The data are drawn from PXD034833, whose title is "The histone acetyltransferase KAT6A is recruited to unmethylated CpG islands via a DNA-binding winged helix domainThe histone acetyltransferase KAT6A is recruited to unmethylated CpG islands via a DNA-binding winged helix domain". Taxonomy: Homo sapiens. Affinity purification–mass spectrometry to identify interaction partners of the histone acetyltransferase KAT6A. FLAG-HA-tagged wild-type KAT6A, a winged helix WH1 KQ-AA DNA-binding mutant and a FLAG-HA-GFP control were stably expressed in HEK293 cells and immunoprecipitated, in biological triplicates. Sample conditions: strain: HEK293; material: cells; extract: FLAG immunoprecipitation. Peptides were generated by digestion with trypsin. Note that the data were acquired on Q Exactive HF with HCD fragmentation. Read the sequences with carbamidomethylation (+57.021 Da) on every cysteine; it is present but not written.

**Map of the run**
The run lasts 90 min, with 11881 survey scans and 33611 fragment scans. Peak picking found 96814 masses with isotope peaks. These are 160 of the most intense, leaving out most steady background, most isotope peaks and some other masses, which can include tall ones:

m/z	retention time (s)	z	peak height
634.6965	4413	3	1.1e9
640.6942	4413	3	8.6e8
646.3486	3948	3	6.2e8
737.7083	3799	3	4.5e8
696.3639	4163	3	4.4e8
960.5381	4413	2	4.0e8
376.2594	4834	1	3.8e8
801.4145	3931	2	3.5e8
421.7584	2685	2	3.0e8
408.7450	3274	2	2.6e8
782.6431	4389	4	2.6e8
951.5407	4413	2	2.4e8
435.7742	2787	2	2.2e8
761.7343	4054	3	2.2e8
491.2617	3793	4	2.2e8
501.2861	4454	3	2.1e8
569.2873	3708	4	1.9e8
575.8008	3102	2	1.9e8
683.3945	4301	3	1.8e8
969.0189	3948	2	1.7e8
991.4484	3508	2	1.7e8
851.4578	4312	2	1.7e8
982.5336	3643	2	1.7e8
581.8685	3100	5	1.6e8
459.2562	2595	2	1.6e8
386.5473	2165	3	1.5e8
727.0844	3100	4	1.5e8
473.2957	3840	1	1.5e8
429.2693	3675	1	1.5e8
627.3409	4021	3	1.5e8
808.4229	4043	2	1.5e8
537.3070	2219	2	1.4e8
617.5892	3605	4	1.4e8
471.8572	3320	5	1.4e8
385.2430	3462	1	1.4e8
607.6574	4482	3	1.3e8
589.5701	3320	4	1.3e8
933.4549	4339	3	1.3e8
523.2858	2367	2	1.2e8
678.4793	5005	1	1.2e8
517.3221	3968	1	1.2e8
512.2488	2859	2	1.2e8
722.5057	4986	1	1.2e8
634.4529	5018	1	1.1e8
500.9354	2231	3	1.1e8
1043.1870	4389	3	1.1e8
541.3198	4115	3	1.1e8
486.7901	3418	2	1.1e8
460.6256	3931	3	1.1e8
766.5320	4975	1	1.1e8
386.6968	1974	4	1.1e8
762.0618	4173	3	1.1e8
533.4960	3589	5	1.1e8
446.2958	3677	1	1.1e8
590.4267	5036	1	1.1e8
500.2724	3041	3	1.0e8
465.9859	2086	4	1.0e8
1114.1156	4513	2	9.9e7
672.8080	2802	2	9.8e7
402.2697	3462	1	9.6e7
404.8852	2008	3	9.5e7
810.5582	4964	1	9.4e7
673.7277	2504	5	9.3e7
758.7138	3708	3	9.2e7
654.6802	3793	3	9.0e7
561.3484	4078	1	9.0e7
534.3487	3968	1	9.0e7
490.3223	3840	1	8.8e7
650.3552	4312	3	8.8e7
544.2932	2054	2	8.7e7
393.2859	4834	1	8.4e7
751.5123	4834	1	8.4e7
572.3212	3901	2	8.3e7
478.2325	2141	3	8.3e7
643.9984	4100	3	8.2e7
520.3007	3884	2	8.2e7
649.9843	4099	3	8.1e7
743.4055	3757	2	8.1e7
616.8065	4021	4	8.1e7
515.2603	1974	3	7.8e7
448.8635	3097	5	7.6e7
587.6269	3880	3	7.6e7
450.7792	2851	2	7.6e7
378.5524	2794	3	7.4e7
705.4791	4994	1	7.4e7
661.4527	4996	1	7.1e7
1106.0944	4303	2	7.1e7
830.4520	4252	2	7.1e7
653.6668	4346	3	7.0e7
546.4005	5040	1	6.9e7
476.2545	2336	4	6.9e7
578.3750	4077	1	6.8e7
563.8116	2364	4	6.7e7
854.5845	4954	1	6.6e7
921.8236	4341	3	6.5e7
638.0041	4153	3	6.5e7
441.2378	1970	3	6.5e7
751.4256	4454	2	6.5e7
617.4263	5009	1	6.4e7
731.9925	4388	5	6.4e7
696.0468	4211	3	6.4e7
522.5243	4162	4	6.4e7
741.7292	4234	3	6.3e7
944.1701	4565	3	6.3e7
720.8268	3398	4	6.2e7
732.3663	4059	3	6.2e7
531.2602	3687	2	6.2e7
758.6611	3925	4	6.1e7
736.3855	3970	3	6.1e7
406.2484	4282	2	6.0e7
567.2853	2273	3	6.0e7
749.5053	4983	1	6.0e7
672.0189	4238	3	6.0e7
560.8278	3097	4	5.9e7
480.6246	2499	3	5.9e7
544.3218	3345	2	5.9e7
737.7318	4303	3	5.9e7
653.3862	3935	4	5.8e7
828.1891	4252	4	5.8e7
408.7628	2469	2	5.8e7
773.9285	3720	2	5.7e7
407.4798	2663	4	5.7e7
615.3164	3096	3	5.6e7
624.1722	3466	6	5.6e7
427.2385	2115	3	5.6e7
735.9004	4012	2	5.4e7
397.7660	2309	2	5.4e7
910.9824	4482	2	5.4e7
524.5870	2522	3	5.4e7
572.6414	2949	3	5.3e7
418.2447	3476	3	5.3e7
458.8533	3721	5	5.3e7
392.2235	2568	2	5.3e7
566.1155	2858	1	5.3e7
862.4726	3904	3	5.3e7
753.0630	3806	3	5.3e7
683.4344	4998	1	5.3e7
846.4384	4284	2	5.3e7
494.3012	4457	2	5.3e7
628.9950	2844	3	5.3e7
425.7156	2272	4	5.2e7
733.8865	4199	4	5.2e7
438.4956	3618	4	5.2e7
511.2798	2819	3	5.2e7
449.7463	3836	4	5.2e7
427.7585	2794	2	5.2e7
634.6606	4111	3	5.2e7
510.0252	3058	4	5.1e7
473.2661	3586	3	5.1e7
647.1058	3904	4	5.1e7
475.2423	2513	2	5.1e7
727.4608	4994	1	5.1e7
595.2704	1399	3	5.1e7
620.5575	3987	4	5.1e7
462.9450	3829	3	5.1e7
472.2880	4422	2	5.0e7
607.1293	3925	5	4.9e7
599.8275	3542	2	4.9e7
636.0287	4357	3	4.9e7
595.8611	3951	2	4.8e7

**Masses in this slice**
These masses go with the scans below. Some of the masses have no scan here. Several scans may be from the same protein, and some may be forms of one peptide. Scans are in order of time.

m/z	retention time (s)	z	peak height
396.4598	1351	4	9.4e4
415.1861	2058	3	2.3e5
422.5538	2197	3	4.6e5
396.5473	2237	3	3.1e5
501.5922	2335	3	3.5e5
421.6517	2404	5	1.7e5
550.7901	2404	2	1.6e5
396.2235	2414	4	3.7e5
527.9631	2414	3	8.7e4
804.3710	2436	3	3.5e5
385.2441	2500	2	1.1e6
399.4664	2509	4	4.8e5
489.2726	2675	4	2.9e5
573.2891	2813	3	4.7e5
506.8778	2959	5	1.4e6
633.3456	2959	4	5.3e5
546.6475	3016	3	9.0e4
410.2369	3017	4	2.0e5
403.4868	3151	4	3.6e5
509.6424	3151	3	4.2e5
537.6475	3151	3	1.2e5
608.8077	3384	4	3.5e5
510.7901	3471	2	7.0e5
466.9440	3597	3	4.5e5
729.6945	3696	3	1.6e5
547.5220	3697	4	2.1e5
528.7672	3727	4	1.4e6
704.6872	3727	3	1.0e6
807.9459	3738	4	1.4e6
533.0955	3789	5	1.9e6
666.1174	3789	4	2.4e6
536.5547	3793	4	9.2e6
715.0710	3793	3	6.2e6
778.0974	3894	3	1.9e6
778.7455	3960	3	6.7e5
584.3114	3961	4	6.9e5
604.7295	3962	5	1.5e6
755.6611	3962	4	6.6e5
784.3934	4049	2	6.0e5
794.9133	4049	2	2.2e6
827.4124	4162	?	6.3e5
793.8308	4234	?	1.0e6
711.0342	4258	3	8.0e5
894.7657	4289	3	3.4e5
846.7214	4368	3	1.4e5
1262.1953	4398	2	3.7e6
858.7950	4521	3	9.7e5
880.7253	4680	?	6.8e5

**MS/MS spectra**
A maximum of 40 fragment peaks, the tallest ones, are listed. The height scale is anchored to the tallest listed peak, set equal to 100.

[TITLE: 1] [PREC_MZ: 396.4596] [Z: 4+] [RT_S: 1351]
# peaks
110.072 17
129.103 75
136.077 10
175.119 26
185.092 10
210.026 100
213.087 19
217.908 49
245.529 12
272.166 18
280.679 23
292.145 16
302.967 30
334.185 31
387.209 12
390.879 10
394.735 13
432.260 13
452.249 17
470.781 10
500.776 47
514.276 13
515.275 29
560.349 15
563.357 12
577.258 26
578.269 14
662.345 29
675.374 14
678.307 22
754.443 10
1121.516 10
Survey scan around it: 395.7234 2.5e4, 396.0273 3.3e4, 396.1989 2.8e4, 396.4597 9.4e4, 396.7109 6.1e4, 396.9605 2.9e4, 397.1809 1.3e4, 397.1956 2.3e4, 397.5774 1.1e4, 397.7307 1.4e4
Suggested sequence: KHTTDPDIDKKER
Probability: 99%
Ions assigned:
175.119: y1
432.260: y3
560.349: y4
280.679: y4 2+
675.374: y5
394.735: y6 2+
452.249: y7 2+
500.776: y8 2+
334.185: y8 3+
292.145: b5 2+
272.166: y4-NH3 2+
110.072: immonium H

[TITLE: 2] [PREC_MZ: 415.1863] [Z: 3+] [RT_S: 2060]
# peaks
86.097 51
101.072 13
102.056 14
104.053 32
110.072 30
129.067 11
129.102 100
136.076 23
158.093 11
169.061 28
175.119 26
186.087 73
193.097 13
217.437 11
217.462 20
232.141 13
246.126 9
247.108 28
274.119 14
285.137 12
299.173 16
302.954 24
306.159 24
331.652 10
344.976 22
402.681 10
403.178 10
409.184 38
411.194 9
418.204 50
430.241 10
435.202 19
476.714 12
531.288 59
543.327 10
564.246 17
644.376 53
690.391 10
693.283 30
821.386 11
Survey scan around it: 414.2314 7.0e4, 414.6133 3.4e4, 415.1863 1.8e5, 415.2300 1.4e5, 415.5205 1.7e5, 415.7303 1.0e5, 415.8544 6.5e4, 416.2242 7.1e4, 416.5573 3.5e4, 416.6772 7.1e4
Suggested sequence: QYMKEEEMR
Probability: 99%
Ions assigned:
175.119: y1
306.159: y2
435.202: y3
564.246: y4
693.283: y5
821.386: y6
411.194: y6 2+
476.714: y7 2+
158.093: y1-NH3
402.681: y6-NH3 2+
274.119: b2-H2O
331.652: b5-H2O 2+
101.072: a1
409.184: precursor-H2O 3+
102.056: immonium E
104.053: immonium M
136.076: immonium Y

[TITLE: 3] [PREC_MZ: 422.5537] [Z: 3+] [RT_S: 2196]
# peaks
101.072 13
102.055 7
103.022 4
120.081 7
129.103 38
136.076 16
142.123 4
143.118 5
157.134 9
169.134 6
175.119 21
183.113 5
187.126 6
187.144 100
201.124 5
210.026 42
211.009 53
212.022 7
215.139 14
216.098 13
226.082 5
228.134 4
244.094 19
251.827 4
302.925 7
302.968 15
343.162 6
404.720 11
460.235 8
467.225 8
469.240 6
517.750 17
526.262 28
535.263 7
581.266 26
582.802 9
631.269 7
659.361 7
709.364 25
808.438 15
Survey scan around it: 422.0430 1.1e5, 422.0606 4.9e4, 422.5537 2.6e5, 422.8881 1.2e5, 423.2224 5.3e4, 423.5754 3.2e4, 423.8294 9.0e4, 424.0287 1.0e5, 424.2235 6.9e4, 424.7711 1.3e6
Suggested sequence: TLNEVKNYER
Probability: 99%
Ions assigned:
175.119: y1
467.225: y3
581.266: y4
709.364: y5
808.438: y6
404.720: y6 2+
469.240: y7 2+
526.262: y8 2+
582.802: y9 2+
215.139: b2
460.235: y7-H2O 2+
517.750: y8-NH3 2+
187.144: a2
216.098: int(NE-CO)
226.082: int(NE-H2O)
228.134: int(LN)
244.094: int(NE)
343.162: int(NEV)
102.055: immonium E
136.076: immonium Y

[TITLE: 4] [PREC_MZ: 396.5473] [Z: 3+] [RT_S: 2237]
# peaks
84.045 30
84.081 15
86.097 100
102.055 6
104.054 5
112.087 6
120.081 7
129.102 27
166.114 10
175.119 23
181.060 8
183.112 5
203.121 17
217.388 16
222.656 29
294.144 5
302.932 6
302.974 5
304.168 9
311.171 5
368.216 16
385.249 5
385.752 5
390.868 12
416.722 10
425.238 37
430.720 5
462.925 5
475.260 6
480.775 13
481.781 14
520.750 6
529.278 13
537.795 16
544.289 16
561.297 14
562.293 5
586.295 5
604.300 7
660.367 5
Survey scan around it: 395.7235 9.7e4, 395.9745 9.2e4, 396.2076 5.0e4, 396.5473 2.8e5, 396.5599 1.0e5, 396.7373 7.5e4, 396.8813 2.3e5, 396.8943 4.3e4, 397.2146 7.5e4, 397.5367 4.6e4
Suggested sequence: (-17.03)-QNINKFERR
Probability: 99%
Ions assigned:
175.119: y1
166.114: y2 2+
304.168: y4 2+
368.216: y5 2+
425.238: y6 2+
481.781: y7 2+
416.722: y6-NH3 2+
84.045: a1
311.171: a3
390.868: precursor-NH3 3+
84.081: immonium K-NH3
86.097: immonium L/I
102.055: immonium E
112.087: immonium R-NH3
120.081: immonium F

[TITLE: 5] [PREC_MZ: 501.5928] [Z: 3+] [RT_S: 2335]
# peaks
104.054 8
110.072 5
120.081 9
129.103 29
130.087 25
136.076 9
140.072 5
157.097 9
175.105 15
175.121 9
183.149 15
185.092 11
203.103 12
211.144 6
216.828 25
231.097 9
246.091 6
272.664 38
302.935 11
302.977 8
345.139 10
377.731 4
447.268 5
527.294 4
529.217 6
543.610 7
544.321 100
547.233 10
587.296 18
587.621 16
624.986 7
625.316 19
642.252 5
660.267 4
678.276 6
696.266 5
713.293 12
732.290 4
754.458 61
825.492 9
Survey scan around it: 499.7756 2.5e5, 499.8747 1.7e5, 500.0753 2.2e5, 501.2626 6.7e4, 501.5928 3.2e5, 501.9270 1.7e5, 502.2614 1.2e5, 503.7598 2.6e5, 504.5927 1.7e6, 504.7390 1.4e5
Suggested sequence: TTTENMAPIPGSKR
Probability: 99%
Ions assigned:
175.121: y1
447.268: y4
544.321: y5
272.664: y5 2+
754.458: y7
377.731: y7 2+
825.492: y8
203.103: b2
547.233: b5
678.276: b6
527.294: y5-NH3
185.092: b2-H2O
529.217: b5-H2O
660.267: b6-H2O
732.290: b7-NH3
175.105: a2
183.149: int(PI-CO)
211.144: int(PI)
231.097: int(TE)
246.091: int(NM)
345.139: int(TEN)
104.054: immonium M

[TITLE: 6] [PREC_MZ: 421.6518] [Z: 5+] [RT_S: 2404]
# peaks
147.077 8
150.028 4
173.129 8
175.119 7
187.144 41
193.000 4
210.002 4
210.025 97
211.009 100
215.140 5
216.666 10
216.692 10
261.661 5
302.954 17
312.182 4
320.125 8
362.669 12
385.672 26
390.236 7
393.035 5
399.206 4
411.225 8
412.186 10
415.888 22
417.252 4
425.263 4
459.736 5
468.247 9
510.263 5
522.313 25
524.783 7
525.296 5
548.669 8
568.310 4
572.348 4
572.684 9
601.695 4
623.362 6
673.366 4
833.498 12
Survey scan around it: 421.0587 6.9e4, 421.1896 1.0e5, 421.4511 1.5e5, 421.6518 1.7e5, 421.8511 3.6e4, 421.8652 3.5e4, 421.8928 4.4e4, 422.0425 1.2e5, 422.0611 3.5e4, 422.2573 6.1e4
Suggested sequence: TLSSASEKPKIKPLTPLHR with an M+1 precursor
Probability: 99%
Ions assigned:
175.119: y1
312.182: y2
425.263: y3
522.313: y4
261.661: y4 2+
623.362: y5
833.498: y7
417.252: y7 2+
548.669: y14 3+
572.348: y15 3+
215.140: b2
187.144: a2
572.684: y15 3+ M+1

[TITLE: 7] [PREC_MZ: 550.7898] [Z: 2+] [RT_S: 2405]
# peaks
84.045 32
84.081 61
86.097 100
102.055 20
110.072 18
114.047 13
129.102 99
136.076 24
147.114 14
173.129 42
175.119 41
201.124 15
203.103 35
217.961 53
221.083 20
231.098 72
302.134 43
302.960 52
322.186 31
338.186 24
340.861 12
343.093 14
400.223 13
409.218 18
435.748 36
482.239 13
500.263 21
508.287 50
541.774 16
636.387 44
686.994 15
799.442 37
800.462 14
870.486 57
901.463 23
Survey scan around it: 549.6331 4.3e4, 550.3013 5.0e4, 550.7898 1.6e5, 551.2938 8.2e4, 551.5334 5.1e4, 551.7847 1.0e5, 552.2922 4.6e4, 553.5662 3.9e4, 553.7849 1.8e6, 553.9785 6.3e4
Suggested sequence: TEAYKVFSR
Probability: 99%
Ions assigned:
175.119: y1
409.218: y3
508.287: y4
636.387: y5
799.442: y6
400.223: y6 2+
870.486: y7
435.748: y7 2+
500.263: y8 2+
231.098: b2
302.134: b3
203.103: a2
541.774: precursor-H2O 2+
84.045: immonium E-H2O
84.081: immonium K-NH3
102.055: immonium E
136.076: immonium Y

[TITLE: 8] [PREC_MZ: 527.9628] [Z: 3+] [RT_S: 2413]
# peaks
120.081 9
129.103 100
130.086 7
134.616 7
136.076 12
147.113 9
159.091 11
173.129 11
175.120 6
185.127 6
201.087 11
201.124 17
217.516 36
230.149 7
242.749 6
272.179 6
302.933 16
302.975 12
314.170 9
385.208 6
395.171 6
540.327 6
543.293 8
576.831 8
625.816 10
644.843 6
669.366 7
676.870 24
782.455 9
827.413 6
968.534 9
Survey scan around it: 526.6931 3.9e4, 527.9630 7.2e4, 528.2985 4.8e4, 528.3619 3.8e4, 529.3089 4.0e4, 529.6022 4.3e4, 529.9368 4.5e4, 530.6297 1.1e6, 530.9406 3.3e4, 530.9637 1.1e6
Suggested sequence: TKAELAWLEHQKK
Probability: 99%
Ions assigned:
147.113: y1
540.327: y4
669.366: y5
782.455: y6
968.534: y7
576.831: y9 2+
676.870: y11 2+
230.149: b2
129.103: y1-H2O
130.086: y1-NH3
314.170: int(AEL)
385.208: int(AELA)
159.091: immonium W

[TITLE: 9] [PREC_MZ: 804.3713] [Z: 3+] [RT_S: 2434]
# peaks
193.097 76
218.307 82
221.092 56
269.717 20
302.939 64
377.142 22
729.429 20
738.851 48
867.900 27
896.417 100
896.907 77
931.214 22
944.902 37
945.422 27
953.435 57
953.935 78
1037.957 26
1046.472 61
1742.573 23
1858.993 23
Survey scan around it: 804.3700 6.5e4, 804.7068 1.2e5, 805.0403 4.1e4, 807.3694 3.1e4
Suggested sequence: GYVWNGGSNPQANRQTSDSSSAK
Probability: 90%
Ions assigned:
738.851: y14 2+
867.900: y17 2+
896.417: y18 2+
953.435: y19 2+
1046.472: y20 2+
221.092: b2
1037.957: y20-NH3 2+
193.097: a2
953.935: y19 2+ M+1

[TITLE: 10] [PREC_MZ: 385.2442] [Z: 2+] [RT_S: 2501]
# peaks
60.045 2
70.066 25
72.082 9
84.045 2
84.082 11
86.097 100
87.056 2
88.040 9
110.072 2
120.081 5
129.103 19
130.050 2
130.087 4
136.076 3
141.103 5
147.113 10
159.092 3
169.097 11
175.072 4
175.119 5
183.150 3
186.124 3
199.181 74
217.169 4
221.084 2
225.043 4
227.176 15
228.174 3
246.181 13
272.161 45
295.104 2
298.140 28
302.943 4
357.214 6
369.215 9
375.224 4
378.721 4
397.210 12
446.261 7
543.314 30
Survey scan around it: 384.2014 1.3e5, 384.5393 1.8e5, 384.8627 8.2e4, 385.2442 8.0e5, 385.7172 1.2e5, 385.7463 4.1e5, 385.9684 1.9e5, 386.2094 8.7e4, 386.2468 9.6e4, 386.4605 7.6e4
Suggested sequence: LLPAEVK
Probability: 99%
Ions assigned:
147.113: y1
246.181: y2
375.224: y3
446.261: y4
543.314: y5
272.161: y5 2+
227.176: b2
129.103: y1-H2O
130.087: y1-NH3
357.214: y3-H2O
199.181: a2
141.103: int(PA-CO)
169.097: int(PA)
298.140: int(PAE)
397.210: int(PAEV)
70.066: immonium P
72.082: immonium V
84.045: immonium E-H2O
84.082: immonium K-NH3
86.097: immonium L/I

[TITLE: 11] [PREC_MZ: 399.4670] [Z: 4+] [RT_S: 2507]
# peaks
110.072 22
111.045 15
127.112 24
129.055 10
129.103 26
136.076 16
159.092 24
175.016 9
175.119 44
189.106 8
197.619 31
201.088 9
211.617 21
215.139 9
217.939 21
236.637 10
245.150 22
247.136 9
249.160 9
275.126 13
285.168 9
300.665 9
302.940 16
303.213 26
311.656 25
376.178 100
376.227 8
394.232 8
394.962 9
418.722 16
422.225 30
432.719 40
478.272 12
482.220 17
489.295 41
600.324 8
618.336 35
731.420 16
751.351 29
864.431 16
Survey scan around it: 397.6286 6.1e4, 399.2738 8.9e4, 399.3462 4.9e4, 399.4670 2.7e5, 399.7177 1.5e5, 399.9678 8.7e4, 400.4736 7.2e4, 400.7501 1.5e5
Suggested sequence: RQHAEELLEWKR
Probability: 99%
Ions assigned:
175.119: y1
303.213: y2
489.295: y3
245.150: y3 2+
618.336: y4
731.420: y5
285.168: b2
422.225: b3
211.617: b3 2+
247.136: b4 2+
311.656: b5 2+
751.351: b6
376.178: b6 2+
864.431: b7
432.719: b7 2+
236.637: y3-NH3 2+
600.324: y4-H2O
300.665: y4-H2O 2+
478.272: y7-H2O 2+
394.232: a3
394.962: precursor-H2O 4+
201.088: int(AE)
110.072: immonium H
159.092: immonium W

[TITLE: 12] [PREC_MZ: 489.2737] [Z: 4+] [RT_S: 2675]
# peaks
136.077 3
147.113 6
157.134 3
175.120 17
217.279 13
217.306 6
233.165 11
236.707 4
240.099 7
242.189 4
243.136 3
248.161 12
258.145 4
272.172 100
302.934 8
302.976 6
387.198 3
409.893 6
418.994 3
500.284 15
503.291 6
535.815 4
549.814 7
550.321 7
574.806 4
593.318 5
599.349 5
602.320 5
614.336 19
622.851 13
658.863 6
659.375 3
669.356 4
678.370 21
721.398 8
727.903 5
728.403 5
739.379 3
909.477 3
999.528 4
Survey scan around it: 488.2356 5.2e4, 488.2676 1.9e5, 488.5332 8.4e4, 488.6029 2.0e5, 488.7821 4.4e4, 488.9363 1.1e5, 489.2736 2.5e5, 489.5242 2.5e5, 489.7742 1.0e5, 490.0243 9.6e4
Suggested sequence: IKDKADRATVEQVLDPR
Probability: 99%
Ions assigned:
175.120: y1
272.172: y2
387.198: y3
500.284: y4
599.349: y5
242.189: b2
549.814: b10 2+
614.336: b11 2+
409.893: b11 3+
678.370: b12 2+
727.903: b13 2+
669.356: b12-H2O 2+
550.321: b10 2+ M+1
728.403: b13 2+ M+1

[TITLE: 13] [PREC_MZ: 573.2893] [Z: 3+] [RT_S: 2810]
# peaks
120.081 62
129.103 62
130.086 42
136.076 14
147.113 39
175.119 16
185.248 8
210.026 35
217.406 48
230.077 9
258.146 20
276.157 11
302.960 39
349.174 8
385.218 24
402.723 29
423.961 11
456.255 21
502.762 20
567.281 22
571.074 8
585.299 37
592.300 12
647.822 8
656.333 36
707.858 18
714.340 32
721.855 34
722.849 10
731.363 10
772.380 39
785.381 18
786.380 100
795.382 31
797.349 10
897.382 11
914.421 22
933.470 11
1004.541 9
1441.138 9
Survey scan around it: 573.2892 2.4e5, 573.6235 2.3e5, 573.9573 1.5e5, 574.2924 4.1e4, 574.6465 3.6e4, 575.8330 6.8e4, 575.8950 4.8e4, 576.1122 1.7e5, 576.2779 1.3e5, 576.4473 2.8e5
Suggested sequence: RLDAEEAEIRQMEK
Probability: 99%
Ions assigned:
147.113: y1
276.157: y2
402.723: y6 2+
933.470: y7
502.762: y8 2+
567.281: y9 2+
385.218: b3
456.255: b4
585.299: b5
714.340: b6
785.381: b7
914.421: b8
592.300: b10 2+
656.333: b11 2+
721.855: b12 2+
786.380: b13 2+
129.103: y1-H2O
130.086: y1-NH3
258.146: y2-H2O
772.380: y13-H2O 2+
897.382: b8-NH3
647.822: b11-NH3 2+

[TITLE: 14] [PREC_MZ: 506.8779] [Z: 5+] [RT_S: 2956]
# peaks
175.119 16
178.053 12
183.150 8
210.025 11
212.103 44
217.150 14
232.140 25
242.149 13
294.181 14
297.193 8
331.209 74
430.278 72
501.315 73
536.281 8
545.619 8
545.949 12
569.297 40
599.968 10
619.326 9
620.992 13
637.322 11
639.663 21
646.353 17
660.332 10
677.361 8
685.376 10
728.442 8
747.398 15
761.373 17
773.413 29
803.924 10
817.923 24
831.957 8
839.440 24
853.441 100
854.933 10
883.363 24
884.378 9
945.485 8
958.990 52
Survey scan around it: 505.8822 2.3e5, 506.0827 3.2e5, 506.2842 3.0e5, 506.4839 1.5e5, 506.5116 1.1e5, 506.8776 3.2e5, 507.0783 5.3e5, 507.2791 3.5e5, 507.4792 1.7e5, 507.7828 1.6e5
Suggested sequence: SAGHGRDSDKRPSLGLAPGGLAVVGR
Probability: 90%
Ions assigned:
175.119: y1
232.140: y2
331.209: y3
430.278: y4
501.315: y5
728.442: y8
883.363: b9
761.373: b15 2+
817.923: b16 2+
545.619: b16 3+
853.441: b17 2+
569.297: b17 3+
958.990: b20 2+
639.663: b20 3+
677.361: b21 3+
212.103: int(PGG)
242.149: int(GLA)
545.949: b16 3+ M+1

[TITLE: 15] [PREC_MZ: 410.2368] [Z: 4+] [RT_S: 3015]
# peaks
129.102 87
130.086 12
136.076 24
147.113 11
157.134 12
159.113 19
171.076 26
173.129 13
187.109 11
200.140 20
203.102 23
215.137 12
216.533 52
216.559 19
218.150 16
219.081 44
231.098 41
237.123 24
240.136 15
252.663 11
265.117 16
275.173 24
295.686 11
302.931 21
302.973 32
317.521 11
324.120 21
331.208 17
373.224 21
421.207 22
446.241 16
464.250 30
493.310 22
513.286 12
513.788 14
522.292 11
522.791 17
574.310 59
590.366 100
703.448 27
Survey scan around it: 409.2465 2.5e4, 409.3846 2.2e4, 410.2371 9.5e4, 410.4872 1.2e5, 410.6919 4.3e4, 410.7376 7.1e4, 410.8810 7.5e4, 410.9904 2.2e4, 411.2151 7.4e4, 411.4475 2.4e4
Suggested sequence: AKTYIQTELPFKAK
Probability: 99%
Ions assigned:
147.113: y1
218.150: y2
493.310: y4
590.366: y5
295.686: y5 2+
703.448: y6
200.140: b2
464.250: b4
129.102: y1-H2O
130.086: y1-NH3
522.292: y9-H2O 2+
522.791: y9-NH3 2+
446.241: b4-H2O
373.224: int(PFK)
136.076: immonium Y

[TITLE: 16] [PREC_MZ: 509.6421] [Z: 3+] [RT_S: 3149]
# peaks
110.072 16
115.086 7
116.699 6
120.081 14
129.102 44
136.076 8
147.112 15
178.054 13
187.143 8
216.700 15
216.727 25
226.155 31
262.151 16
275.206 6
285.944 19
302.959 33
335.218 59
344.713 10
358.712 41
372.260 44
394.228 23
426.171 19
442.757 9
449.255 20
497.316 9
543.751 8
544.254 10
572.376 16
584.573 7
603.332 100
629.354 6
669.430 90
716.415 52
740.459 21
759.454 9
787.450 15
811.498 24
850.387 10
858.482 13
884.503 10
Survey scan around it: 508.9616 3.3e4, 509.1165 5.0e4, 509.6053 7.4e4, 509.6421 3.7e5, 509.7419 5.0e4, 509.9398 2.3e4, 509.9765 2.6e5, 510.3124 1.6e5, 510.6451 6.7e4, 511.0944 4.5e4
Suggested sequence: K(+42.05)MFPGLAAPSLPKK
Probability: 75%
Lower-ranked matches: another sequence or form [25%]
Ions assigned:
147.112: y1
275.206: y2
372.260: y3
572.376: y5
669.430: y6
335.218: y6 2+
740.459: y7
811.498: y8
449.255: b3
603.332: b5
716.415: b6
358.712: b6 2+
787.450: b7
394.228: b7 2+
858.482: b8
129.102: y1-H2O
759.454: a7
226.155: int(PK)
120.081: immonium F

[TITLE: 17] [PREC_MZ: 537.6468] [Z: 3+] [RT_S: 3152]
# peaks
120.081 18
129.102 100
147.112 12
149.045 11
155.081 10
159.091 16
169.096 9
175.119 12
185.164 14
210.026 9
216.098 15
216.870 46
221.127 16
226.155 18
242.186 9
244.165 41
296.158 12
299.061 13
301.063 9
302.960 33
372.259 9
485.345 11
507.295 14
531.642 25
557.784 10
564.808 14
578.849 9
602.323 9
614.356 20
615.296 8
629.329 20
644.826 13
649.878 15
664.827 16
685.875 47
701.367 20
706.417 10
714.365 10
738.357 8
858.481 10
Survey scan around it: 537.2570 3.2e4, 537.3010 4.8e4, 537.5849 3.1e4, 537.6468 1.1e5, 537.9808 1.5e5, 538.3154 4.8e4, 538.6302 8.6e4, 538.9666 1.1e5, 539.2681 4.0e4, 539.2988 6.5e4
Suggested sequence: QALAAWDKELIKPK
Probability: 99%
Ions assigned:
147.112: y1
244.165: y2
372.259: y3
485.345: y4
614.356: y10 2+
649.878: y11 2+
706.417: y12 2+
129.102: y1-H2O
226.155: y2-H2O
296.158: b3-NH3
738.357: b7-H2O
531.642: precursor-H2O 3+
159.091: immonium W

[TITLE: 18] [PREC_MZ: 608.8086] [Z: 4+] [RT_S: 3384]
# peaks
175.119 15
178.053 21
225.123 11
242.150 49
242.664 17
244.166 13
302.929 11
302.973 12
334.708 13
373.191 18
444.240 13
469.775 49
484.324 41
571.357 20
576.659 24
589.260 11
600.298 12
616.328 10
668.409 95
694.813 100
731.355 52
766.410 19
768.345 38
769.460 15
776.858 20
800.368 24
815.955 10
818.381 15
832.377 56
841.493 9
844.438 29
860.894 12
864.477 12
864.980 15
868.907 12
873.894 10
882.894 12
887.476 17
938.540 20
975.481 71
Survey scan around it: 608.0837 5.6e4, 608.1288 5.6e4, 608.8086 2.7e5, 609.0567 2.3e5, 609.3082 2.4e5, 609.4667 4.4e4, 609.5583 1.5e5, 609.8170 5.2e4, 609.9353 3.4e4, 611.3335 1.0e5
Suggested sequence: RVNEWDSRTEDFQTPSPVLR
Probability: 90%
Ions assigned:
175.119: y1
484.324: y4
242.664: y4 2+
571.357: y5
668.409: y6
334.708: y6 2+
769.460: y7
800.368: b6
694.813: b11 2+
768.345: b12 2+
832.377: b13 2+
882.894: b14 2+
873.894: b14-H2O 2+

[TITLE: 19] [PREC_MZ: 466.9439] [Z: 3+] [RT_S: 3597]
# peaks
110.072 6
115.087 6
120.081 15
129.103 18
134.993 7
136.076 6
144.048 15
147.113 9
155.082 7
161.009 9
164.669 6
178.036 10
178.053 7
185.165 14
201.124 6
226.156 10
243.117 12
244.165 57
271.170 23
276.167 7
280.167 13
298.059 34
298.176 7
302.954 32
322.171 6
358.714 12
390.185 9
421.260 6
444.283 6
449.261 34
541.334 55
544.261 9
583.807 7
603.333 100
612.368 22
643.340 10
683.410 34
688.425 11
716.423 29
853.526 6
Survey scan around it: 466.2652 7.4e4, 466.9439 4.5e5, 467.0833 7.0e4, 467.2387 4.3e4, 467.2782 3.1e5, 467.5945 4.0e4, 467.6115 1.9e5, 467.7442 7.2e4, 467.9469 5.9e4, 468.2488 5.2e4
Suggested sequence: K(+42.05)MFPGLAAPSLPK
Probability: 70%
Lower-ranked matches: another sequence or form [30%]
Ions assigned:
147.113: y1
244.165: y2
444.283: y4
541.334: y5
271.170: y5 2+
612.368: y6
683.410: y7
853.526: y9
449.261: b3
603.333: b5
716.423: b6
358.714: b6 2+
129.103: y1-H2O
226.156: y2-H2O
298.176: y6-NH3 2+
421.260: a3
688.425: a6
155.082: int(PG)
201.124: int(SL)
120.081: immonium F

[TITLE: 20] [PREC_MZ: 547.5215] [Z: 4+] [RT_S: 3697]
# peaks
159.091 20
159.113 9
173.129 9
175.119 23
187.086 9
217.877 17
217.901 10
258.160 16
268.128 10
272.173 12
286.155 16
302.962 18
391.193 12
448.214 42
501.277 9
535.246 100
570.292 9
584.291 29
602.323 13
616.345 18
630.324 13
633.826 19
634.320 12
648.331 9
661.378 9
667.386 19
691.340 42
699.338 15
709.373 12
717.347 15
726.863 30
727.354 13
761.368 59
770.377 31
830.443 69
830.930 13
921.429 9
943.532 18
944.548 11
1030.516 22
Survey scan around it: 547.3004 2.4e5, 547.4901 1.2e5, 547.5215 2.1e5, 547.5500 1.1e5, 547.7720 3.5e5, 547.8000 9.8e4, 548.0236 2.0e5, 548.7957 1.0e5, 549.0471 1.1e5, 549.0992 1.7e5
Suggested sequence: SRGSLESIAEHVDASLSGSER
Probability: 99%
Ions assigned:
175.119: y1
391.193: y3
448.214: y4
535.246: y5
268.128: y5 2+
648.331: y6
921.429: y9
501.277: b5
630.324: b6
717.347: b7
830.443: b8
1030.516: b10
584.291: b11 2+
633.826: b12 2+
691.340: b13 2+
726.863: b14 2+
770.377: b15 2+
286.155: y2-H2O
727.354: y14-NH3 2+
699.338: b7-H2O
761.368: b15-H2O 2+
602.323: a6

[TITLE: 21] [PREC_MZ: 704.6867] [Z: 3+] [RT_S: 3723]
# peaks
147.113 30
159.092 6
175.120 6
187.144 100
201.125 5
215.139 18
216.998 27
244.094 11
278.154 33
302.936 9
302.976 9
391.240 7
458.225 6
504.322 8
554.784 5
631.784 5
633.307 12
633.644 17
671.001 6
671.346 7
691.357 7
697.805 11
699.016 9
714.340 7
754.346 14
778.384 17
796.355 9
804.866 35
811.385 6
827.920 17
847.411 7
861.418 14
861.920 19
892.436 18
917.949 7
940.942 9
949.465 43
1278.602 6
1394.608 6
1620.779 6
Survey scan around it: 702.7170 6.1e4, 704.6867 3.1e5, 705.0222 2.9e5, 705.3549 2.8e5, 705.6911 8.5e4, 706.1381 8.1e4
Relative to scan 3, the neutral mass is about 846.40 Da heavier. The peaks in common include scan 3's b2. Moved by the same mass, divided by the ion's charge: that scan's y6 2+ to 827.920 (y13 2+ here), y7 2+ to 892.436 (y14 2+ here), y8 2+ to 949.465 (y15 2+ here).
Suggested sequence: TLNEVKNYERDMDIIMK
Probability: 99%
Ions assigned:
147.113: y1
278.154: y2
391.240: y3
504.322: y4
714.340: y11 2+
778.384: y12 2+
827.920: y13 2+
892.436: y14 2+
949.465: y15 2+
633.307: y15 3+
671.001: y16 3+
215.139: b2
458.225: b4
804.866: b13 2+
861.418: b14 2+
917.949: b15 2+
847.411: y7-H2O
940.942: y15-NH3 2+
796.355: b13-NH3 2+
187.144: a2
699.016: precursor-NH3 3+
244.094: int(NE)
633.644: y15 3+ M+1
861.920: b14 2+ M+1

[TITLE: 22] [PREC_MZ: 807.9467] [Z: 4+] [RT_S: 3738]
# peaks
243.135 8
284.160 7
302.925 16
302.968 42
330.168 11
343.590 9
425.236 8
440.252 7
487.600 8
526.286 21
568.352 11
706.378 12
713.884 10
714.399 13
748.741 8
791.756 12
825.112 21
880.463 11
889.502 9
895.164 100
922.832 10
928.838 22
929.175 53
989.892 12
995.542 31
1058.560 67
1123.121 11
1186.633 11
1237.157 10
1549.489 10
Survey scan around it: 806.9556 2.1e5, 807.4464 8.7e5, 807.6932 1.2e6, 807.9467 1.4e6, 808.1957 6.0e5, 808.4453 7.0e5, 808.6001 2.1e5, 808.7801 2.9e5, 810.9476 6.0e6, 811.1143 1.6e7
Suggested sequence: ELSLTPITGAKPSATGYLGSVAAKRPLQEDR with an M+2 precursor
Probability: 90%
Ions assigned:
713.884: y13 2+
880.463: y16 2+
1058.560: y20 2+
748.741: y21 3+
1186.633: y23 2+
1237.157: y24 2+
825.112: y24 3+
895.164: y26 3+
928.838: y27 3+
995.542: y29 3+
243.135: b2
330.168: b3
425.236: b4-H2O
526.286: b5-H2O
440.252: int(PITGA)
929.175: y27 3+ M+1

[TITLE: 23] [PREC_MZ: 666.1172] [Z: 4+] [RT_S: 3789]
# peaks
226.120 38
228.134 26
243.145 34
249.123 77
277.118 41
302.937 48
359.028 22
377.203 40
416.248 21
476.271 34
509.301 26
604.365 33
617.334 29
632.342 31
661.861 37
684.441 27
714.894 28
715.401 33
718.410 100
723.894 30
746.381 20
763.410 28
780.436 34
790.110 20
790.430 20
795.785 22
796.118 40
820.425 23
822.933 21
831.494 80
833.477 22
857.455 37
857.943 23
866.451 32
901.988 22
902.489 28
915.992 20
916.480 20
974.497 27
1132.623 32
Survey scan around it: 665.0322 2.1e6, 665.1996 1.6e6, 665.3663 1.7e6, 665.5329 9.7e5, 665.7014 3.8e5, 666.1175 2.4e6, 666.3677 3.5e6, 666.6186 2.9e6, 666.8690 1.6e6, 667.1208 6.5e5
Suggested sequence: FENKINLDKLNVTDSVINKVTEK
Probability: 99%
Ions assigned:
377.203: y3
476.271: y4
604.365: y5
718.410: y6
831.494: y7
416.248: y7 2+
509.301: y9 2+
1132.623: y10
617.334: y11 2+
723.894: y13 2+
780.436: y14 2+
901.988: y16 2+
795.785: y21 3+
277.118: b2
632.342: b5
746.381: b6
974.497: b8
714.894: b12 2+
822.933: b14 2+
866.451: b15 2+
915.992: b16 2+
857.455: b15-H2O 2+
857.943: b15-NH3 2+
249.123: a2
661.861: precursor-NH3 4+
228.134: int(IN)
243.145: int(NK)
715.401: b12 2+ M+1
796.118: y21 3+ M+1
902.489: y16 2+ M+1

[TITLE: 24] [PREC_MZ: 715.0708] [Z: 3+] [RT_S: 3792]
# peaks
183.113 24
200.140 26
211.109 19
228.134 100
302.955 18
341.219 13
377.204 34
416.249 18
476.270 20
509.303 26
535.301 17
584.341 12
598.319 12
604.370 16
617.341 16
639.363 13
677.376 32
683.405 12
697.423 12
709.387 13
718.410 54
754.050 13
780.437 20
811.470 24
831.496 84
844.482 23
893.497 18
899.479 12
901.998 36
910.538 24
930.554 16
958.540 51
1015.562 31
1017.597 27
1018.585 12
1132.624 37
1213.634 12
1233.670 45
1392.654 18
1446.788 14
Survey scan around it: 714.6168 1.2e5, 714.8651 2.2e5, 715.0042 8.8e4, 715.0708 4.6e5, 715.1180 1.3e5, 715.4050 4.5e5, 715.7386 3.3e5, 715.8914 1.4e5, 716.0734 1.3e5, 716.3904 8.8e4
Compared with scan 23, the neutral mass is about 518.25 Da lighter. Recurring here: that scan's y6, y7, y7 2+, y9 2+, y10, y11 2+, y14 2+ and y16 2+. Moved by the same mass: scan 23's b6 to 228.134 (b2 here).
Suggested sequence: INLDKLNVTDSVINKVTEK
Probability: 99%
Ions assigned:
377.204: y3
476.270: y4
604.370: y5
718.410: y6
831.496: y7
416.249: y7 2+
1017.597: y9
509.303: y9 2+
1132.624: y10
1233.670: y11
617.341: y11 2+
1446.788: y13
780.437: y14 2+
844.482: y15 2+
901.998: y16 2+
958.540: y17 2+
639.363: y17 3+
1015.562: y18 2+
677.376: y18 3+
228.134: b2
341.219: b3
584.341: b5
697.423: b6
811.470: b7
910.538: b8
1213.634: b11
211.109: b2-NH3
598.319: b11-H2O 2+
200.140: a2

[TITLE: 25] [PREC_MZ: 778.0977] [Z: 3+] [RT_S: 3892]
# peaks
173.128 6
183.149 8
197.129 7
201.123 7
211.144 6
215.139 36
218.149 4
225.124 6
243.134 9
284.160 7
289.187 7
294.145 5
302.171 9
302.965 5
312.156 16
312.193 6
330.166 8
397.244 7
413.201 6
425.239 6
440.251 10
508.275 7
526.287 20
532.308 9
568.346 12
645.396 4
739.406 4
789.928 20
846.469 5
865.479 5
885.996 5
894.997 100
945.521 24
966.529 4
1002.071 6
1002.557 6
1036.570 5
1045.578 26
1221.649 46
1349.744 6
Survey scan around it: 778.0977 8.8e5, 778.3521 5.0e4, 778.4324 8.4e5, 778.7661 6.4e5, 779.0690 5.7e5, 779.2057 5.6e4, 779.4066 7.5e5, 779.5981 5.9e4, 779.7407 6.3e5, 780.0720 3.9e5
Suggested sequence: ELSLTPITGAKPSATGYLGSVAAK
Probability: 99%
Ions assigned:
218.149: y2
289.187: y3
532.308: y6
645.396: y7
865.479: y9
966.529: y10
1221.649: y13
1349.744: y14
739.406: y16 2+
789.928: y17 2+
846.469: y18 2+
894.997: y19 2+
945.521: y20 2+
1002.071: y21 2+
1045.578: y22 2+
243.134: b2
330.166: b3
201.123: y2-NH3
885.996: y19-H2O 2+
1036.570: y22-H2O 2+
225.124: b2-H2O
312.156: b3-H2O
425.239: b4-H2O
526.287: b5-H2O
215.139: a2
302.171: a3
183.149: int(PI-CO)
211.144: int(PI)
312.193: int(LTP)
440.251: int(PITGA)
568.346: int(PITGAK)

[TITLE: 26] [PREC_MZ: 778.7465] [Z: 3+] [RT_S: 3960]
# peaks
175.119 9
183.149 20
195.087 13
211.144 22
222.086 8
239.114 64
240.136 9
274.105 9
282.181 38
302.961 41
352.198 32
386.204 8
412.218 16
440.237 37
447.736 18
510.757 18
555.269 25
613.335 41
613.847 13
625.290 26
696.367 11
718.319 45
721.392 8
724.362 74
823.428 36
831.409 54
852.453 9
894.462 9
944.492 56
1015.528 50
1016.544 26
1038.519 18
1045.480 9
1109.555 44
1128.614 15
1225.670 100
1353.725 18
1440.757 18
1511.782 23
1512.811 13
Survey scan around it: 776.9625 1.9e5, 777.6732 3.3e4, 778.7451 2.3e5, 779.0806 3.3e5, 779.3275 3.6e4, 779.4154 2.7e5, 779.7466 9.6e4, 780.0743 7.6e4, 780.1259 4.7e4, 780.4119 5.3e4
Suggested sequence: THISDAVVASGAPLAILYDHQR
Probability: 99%
Ions assigned:
175.119: y1
440.237: y3
555.269: y4
718.319: y5
831.409: y6
944.492: y7
1015.528: y8
1128.614: y9
1225.670: y10
613.335: y10 2+
1353.725: y12
1440.757: y13
1511.782: y14
239.114: b2
352.198: b3
625.290: b6
724.362: b7
823.428: b8
412.218: b8 2+
894.462: b9
447.736: b9 2+
1038.519: b11
1109.555: b12
510.757: b11-H2O 2+
696.367: a7
183.149: int(PL-CO)
211.144: int(PL)
274.105: int(SDA)
282.181: int(APL)

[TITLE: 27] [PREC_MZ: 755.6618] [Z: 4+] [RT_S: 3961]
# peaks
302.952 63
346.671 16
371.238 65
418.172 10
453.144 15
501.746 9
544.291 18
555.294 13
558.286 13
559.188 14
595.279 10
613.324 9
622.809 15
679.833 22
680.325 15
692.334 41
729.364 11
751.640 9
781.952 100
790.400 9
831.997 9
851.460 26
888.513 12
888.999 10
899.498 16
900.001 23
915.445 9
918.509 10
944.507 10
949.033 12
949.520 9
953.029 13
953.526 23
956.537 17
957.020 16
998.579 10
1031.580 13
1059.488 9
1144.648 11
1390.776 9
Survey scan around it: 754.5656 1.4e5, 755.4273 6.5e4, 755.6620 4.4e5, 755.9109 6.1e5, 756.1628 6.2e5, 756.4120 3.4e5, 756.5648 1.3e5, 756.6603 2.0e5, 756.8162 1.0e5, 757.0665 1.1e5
Suggested sequence: KIREESGDSLENVPALHLLKELNATSR
Probability: 90%
Ions assigned:
790.400: y7
918.509: y8
1031.580: y9
1144.648: y10
781.952: y14 2+
888.513: y16 2+
953.029: y17 2+
915.445: b8
501.746: b9 2+
558.286: b10 2+
622.809: b11 2+
679.833: b12 2+
729.364: b13 2+
944.507: y17-NH3 2+
953.526: y17 2+ M+1

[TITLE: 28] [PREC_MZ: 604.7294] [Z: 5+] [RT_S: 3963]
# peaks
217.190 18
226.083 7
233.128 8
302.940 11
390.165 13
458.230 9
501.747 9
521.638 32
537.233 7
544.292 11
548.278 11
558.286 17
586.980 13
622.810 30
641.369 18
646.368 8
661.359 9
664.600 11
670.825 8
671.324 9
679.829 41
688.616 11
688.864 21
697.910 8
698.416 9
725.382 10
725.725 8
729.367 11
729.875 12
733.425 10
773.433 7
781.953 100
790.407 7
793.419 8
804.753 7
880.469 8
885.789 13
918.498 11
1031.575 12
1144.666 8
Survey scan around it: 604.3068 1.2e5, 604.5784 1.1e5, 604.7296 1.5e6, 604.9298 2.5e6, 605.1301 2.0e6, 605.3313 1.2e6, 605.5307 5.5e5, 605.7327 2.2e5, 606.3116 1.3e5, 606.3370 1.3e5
Same neutral mass as scan 27, in a different charge state and at about the same time. Shared peaks include that scan's b11 2+, b12 2+, b13 2+, y7, y8, y9, y10 and y14 2+.
Suggested sequence: KIREESGDSLENVPALHLLKELNATSR
Probability: 99%
Ions assigned:
548.278: y5
661.359: y6
790.407: y7
918.498: y8
1031.575: y9
1144.666: y10
641.369: y11 2+
697.910: y12 2+
733.425: y13 2+
781.953: y14 2+
521.638: y14 3+
458.230: b8 2+
501.747: b9 2+
558.286: b10 2+
622.810: b11 2+
679.829: b12 2+
729.367: b13 2+
773.433: y14-NH3 2+
725.382: b6-H2O
670.825: b12-H2O 2+
671.324: b12-NH3 2+
698.416: y12 2+ M+1
729.875: b13 2+ M+1

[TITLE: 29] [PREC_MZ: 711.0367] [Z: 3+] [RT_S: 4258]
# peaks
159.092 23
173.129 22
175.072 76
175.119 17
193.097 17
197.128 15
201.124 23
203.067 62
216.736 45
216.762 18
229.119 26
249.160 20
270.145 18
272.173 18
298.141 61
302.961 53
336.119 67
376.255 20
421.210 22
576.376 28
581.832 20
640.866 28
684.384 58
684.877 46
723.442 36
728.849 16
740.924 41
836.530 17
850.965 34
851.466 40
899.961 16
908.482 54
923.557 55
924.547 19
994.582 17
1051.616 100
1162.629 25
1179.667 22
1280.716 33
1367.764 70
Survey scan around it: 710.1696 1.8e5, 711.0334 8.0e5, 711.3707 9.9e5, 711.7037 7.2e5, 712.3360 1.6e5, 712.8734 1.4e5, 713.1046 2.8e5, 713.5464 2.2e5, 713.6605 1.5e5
Suggested sequence: SDLERLQLSEEEAKVATGR
Probability: 60%
Lower-ranked matches: another sequence or form [40%]
Ions assigned:
175.119: y1
908.482: y16 2+
203.067: b2
899.961: b16 2+
298.141: b3-H2O
175.072: a2

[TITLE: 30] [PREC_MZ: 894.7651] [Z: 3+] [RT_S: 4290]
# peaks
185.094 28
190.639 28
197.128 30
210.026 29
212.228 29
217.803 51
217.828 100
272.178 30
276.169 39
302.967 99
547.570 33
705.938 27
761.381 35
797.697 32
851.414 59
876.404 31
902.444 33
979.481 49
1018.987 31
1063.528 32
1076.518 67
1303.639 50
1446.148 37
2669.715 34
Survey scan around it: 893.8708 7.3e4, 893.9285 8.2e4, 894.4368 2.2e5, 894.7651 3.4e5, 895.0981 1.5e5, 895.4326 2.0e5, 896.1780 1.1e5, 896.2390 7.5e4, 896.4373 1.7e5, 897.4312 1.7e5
Suggested sequence: TEWLDSFTGNVQNSLLDEEKAER with an M+1 precursor
Probability: 90%
Ions assigned:
761.381: y6
876.404: y7
1303.639: y11
851.414: y15 2+
1018.987: y18 2+
1076.518: y19 2+

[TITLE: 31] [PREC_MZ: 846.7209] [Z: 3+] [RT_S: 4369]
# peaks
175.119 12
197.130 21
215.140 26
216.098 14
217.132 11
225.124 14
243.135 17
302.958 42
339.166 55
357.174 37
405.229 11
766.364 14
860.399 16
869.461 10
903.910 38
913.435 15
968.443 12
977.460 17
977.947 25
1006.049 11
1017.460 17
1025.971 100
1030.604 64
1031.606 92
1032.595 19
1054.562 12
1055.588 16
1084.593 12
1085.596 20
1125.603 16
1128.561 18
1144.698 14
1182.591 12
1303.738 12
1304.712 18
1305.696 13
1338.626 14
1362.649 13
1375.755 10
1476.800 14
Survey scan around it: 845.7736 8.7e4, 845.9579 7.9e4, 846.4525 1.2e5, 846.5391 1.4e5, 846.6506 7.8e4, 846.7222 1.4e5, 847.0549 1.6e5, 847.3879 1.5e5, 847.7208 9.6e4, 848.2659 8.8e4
Suggested sequence: ELNMPFSGGQDSFSKFTMEMVR
Probability: 99%
Ions assigned:
175.119: y1
405.229: y3
766.364: y6
913.435: y7
1128.561: y9
1362.649: y11
860.399: y15 2+
903.910: y16 2+
977.460: y17 2+
1025.971: y18 2+
243.135: b2
357.174: b3
968.443: y17-H2O 2+
1017.460: y18-NH3 2+
225.124: b2-H2O
339.166: b3-H2O
215.140: a2

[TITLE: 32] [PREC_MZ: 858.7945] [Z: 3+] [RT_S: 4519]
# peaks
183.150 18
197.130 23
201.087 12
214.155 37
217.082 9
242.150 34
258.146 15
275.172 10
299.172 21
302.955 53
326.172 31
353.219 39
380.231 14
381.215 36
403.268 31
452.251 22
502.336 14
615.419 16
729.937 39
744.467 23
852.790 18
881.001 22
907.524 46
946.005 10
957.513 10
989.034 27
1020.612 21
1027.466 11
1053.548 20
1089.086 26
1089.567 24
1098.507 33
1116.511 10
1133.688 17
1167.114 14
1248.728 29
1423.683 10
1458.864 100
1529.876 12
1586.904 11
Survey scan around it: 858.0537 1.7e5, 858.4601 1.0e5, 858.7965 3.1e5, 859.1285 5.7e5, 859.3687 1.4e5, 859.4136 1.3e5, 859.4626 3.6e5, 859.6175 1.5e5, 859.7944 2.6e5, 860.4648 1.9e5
Suggested sequence: QLGVAESESSGAPIDLLYELVKQK
Probability: 99%
Ions assigned:
275.172: y2
403.268: y3
502.336: y4
615.419: y5
744.467: y6
907.524: y7
1020.612: y8
1133.688: y9
1248.728: y10
1458.864: y12
729.937: y12 2+
1529.876: y13
1586.904: y14
881.001: y16 2+
989.034: y18 2+
1053.548: y19 2+
1089.086: y20 2+
1167.114: y22 2+
242.150: b2
299.172: b3
1116.511: b12
258.146: y2-NH3
380.231: b4-H2O
381.215: b4-NH3
452.251: b5-NH3
1027.466: b11-H2O
1098.507: b12-H2O
1423.683: b15-H2O
214.155: a2
852.790: precursor-H2O 3+
201.087: int(AE)
217.082: int(ES)
326.172: int(PID)

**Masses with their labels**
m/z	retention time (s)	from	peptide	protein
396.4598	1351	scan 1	KHTTDPDIDKKER	RIOK1
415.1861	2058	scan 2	QYMKEEEMR	CEP350
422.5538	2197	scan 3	TLNEVKNYER	RIOK1
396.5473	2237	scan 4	(-17.03)-QNINKFERR	WIZ
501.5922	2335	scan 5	TTTENMAPIPGSKR	CEP350
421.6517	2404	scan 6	TLSSASEKPKIKPLTPLHR with an M+1 precursor	CEP350
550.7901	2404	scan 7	TEAYKVFSR	HMG20A
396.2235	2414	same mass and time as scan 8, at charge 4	TKAELAWLEHQKK	CEP350
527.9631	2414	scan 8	TKAELAWLEHQKK	CEP350
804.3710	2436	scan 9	GYVWNGGSNPQANRQTSDSSSAK	RIOK1
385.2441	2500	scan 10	LLPAEVK	WIZ
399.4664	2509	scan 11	RQHAEELLEWKR	CEP350
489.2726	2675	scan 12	IKDKADRATVEQVLDPR	RIOK1
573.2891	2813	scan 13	RLDAEEAEIRQMEK	CEP350
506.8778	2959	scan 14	SAGHGRDSDKRPSLGLAPGGLAVVGR	WIZ
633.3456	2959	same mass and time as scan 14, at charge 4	SAGHGRDSDKRPSLGLAPGGLAVVGR	WIZ
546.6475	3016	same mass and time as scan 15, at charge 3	AKTYIQTELPFKAK	WIZ
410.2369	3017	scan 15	AKTYIQTELPFKAK	WIZ
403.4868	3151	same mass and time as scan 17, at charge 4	QALAAWDKELIKPK	CEP350
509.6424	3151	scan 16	K(+42.05)MFPGLAAPSLPKK (uncertain)	WIZ, if the peptide is right
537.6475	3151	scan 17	QALAAWDKELIKPK	CEP350
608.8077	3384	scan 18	RVNEWDSRTEDFQTPSPVLR	CEP350
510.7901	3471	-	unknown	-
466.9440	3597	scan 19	K(+42.05)MFPGLAAPSLPK (uncertain)	WIZ, if the peptide is right
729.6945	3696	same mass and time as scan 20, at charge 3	SRGSLESIAEHVDASLSGSER	CEP350
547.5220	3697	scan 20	SRGSLESIAEHVDASLSGSER	CEP350
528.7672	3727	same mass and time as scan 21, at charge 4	TLNEVKNYERDMDIIMK	RIOK1
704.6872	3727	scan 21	TLNEVKNYERDMDIIMK	RIOK1
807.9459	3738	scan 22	ELSLTPITGAKPSATGYLGSVAAKRPLQEDR with an M+2 precursor	WIZ
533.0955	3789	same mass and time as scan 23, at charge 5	FENKINLDKLNVTDSVINKVTEK	RIOK1
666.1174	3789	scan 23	FENKINLDKLNVTDSVINKVTEK	RIOK1
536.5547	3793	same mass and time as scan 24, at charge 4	INLDKLNVTDSVINKVTEK	RIOK1
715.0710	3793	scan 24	INLDKLNVTDSVINKVTEK	RIOK1
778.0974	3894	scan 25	ELSLTPITGAKPSATGYLGSVAAK	WIZ
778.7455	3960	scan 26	THISDAVVASGAPLAILYDHQR	CEP350
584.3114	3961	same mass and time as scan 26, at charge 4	THISDAVVASGAPLAILYDHQR	CEP350
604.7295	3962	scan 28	KIREESGDSLENVPALHLLKELNATSR	CEP350
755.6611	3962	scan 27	KIREESGDSLENVPALHLLKELNATSR	CEP350
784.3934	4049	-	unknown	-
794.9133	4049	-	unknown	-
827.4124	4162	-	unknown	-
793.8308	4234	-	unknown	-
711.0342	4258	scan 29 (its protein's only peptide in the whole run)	SDLERLQLSEEEAKVATGR (uncertain)	MYO5A, if the peptide is right (rests on one peptide)
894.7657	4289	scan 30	TEWLDSFTGNVQNSLLDEEKAER with an M+1 precursor	CEP350
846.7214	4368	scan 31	ELNMPFSGGQDSFSKFTMEMVR	CEP350
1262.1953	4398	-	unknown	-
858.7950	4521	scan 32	QLGVAESESSGAPIDLLYELVKQK	WIZ
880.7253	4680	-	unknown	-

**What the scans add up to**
- Scans 1, 3, 9, 12, 21, 23 and 24: 7 peptides of Serine/threonine-protein kinase RIO1 (RIOK1, Q9BRS2). These scans cover residues 82-104, 116-138, 149-165, 433-449 and 522-534 of its 568 residues.
- Scans 2, 5, 6, 8, 11, 13, 17, 18, 20, 26, 27, 28, 30 and 31: 13 peptides of Centrosome-associated protein 350 (CEP350, Q5VT06). These scans cover residues 1182-1204, 1306-1319, 1461-1482, 1664-1694, 1713-1725, 1869-1908, 2124-2142, 2158-2178, 2191-2210 and 2214-2240 of its 3117 residues.
- Scans 4, 10, 14, 15, 22, 25 and 32: 7 peptides of Protein Wiz (WIZ, O95785). These scans cover residues 895-918, 1333-1384, 1468-1493 and 1530-1538 of its 1651 residues. Scans 16 and 19 may belong here too.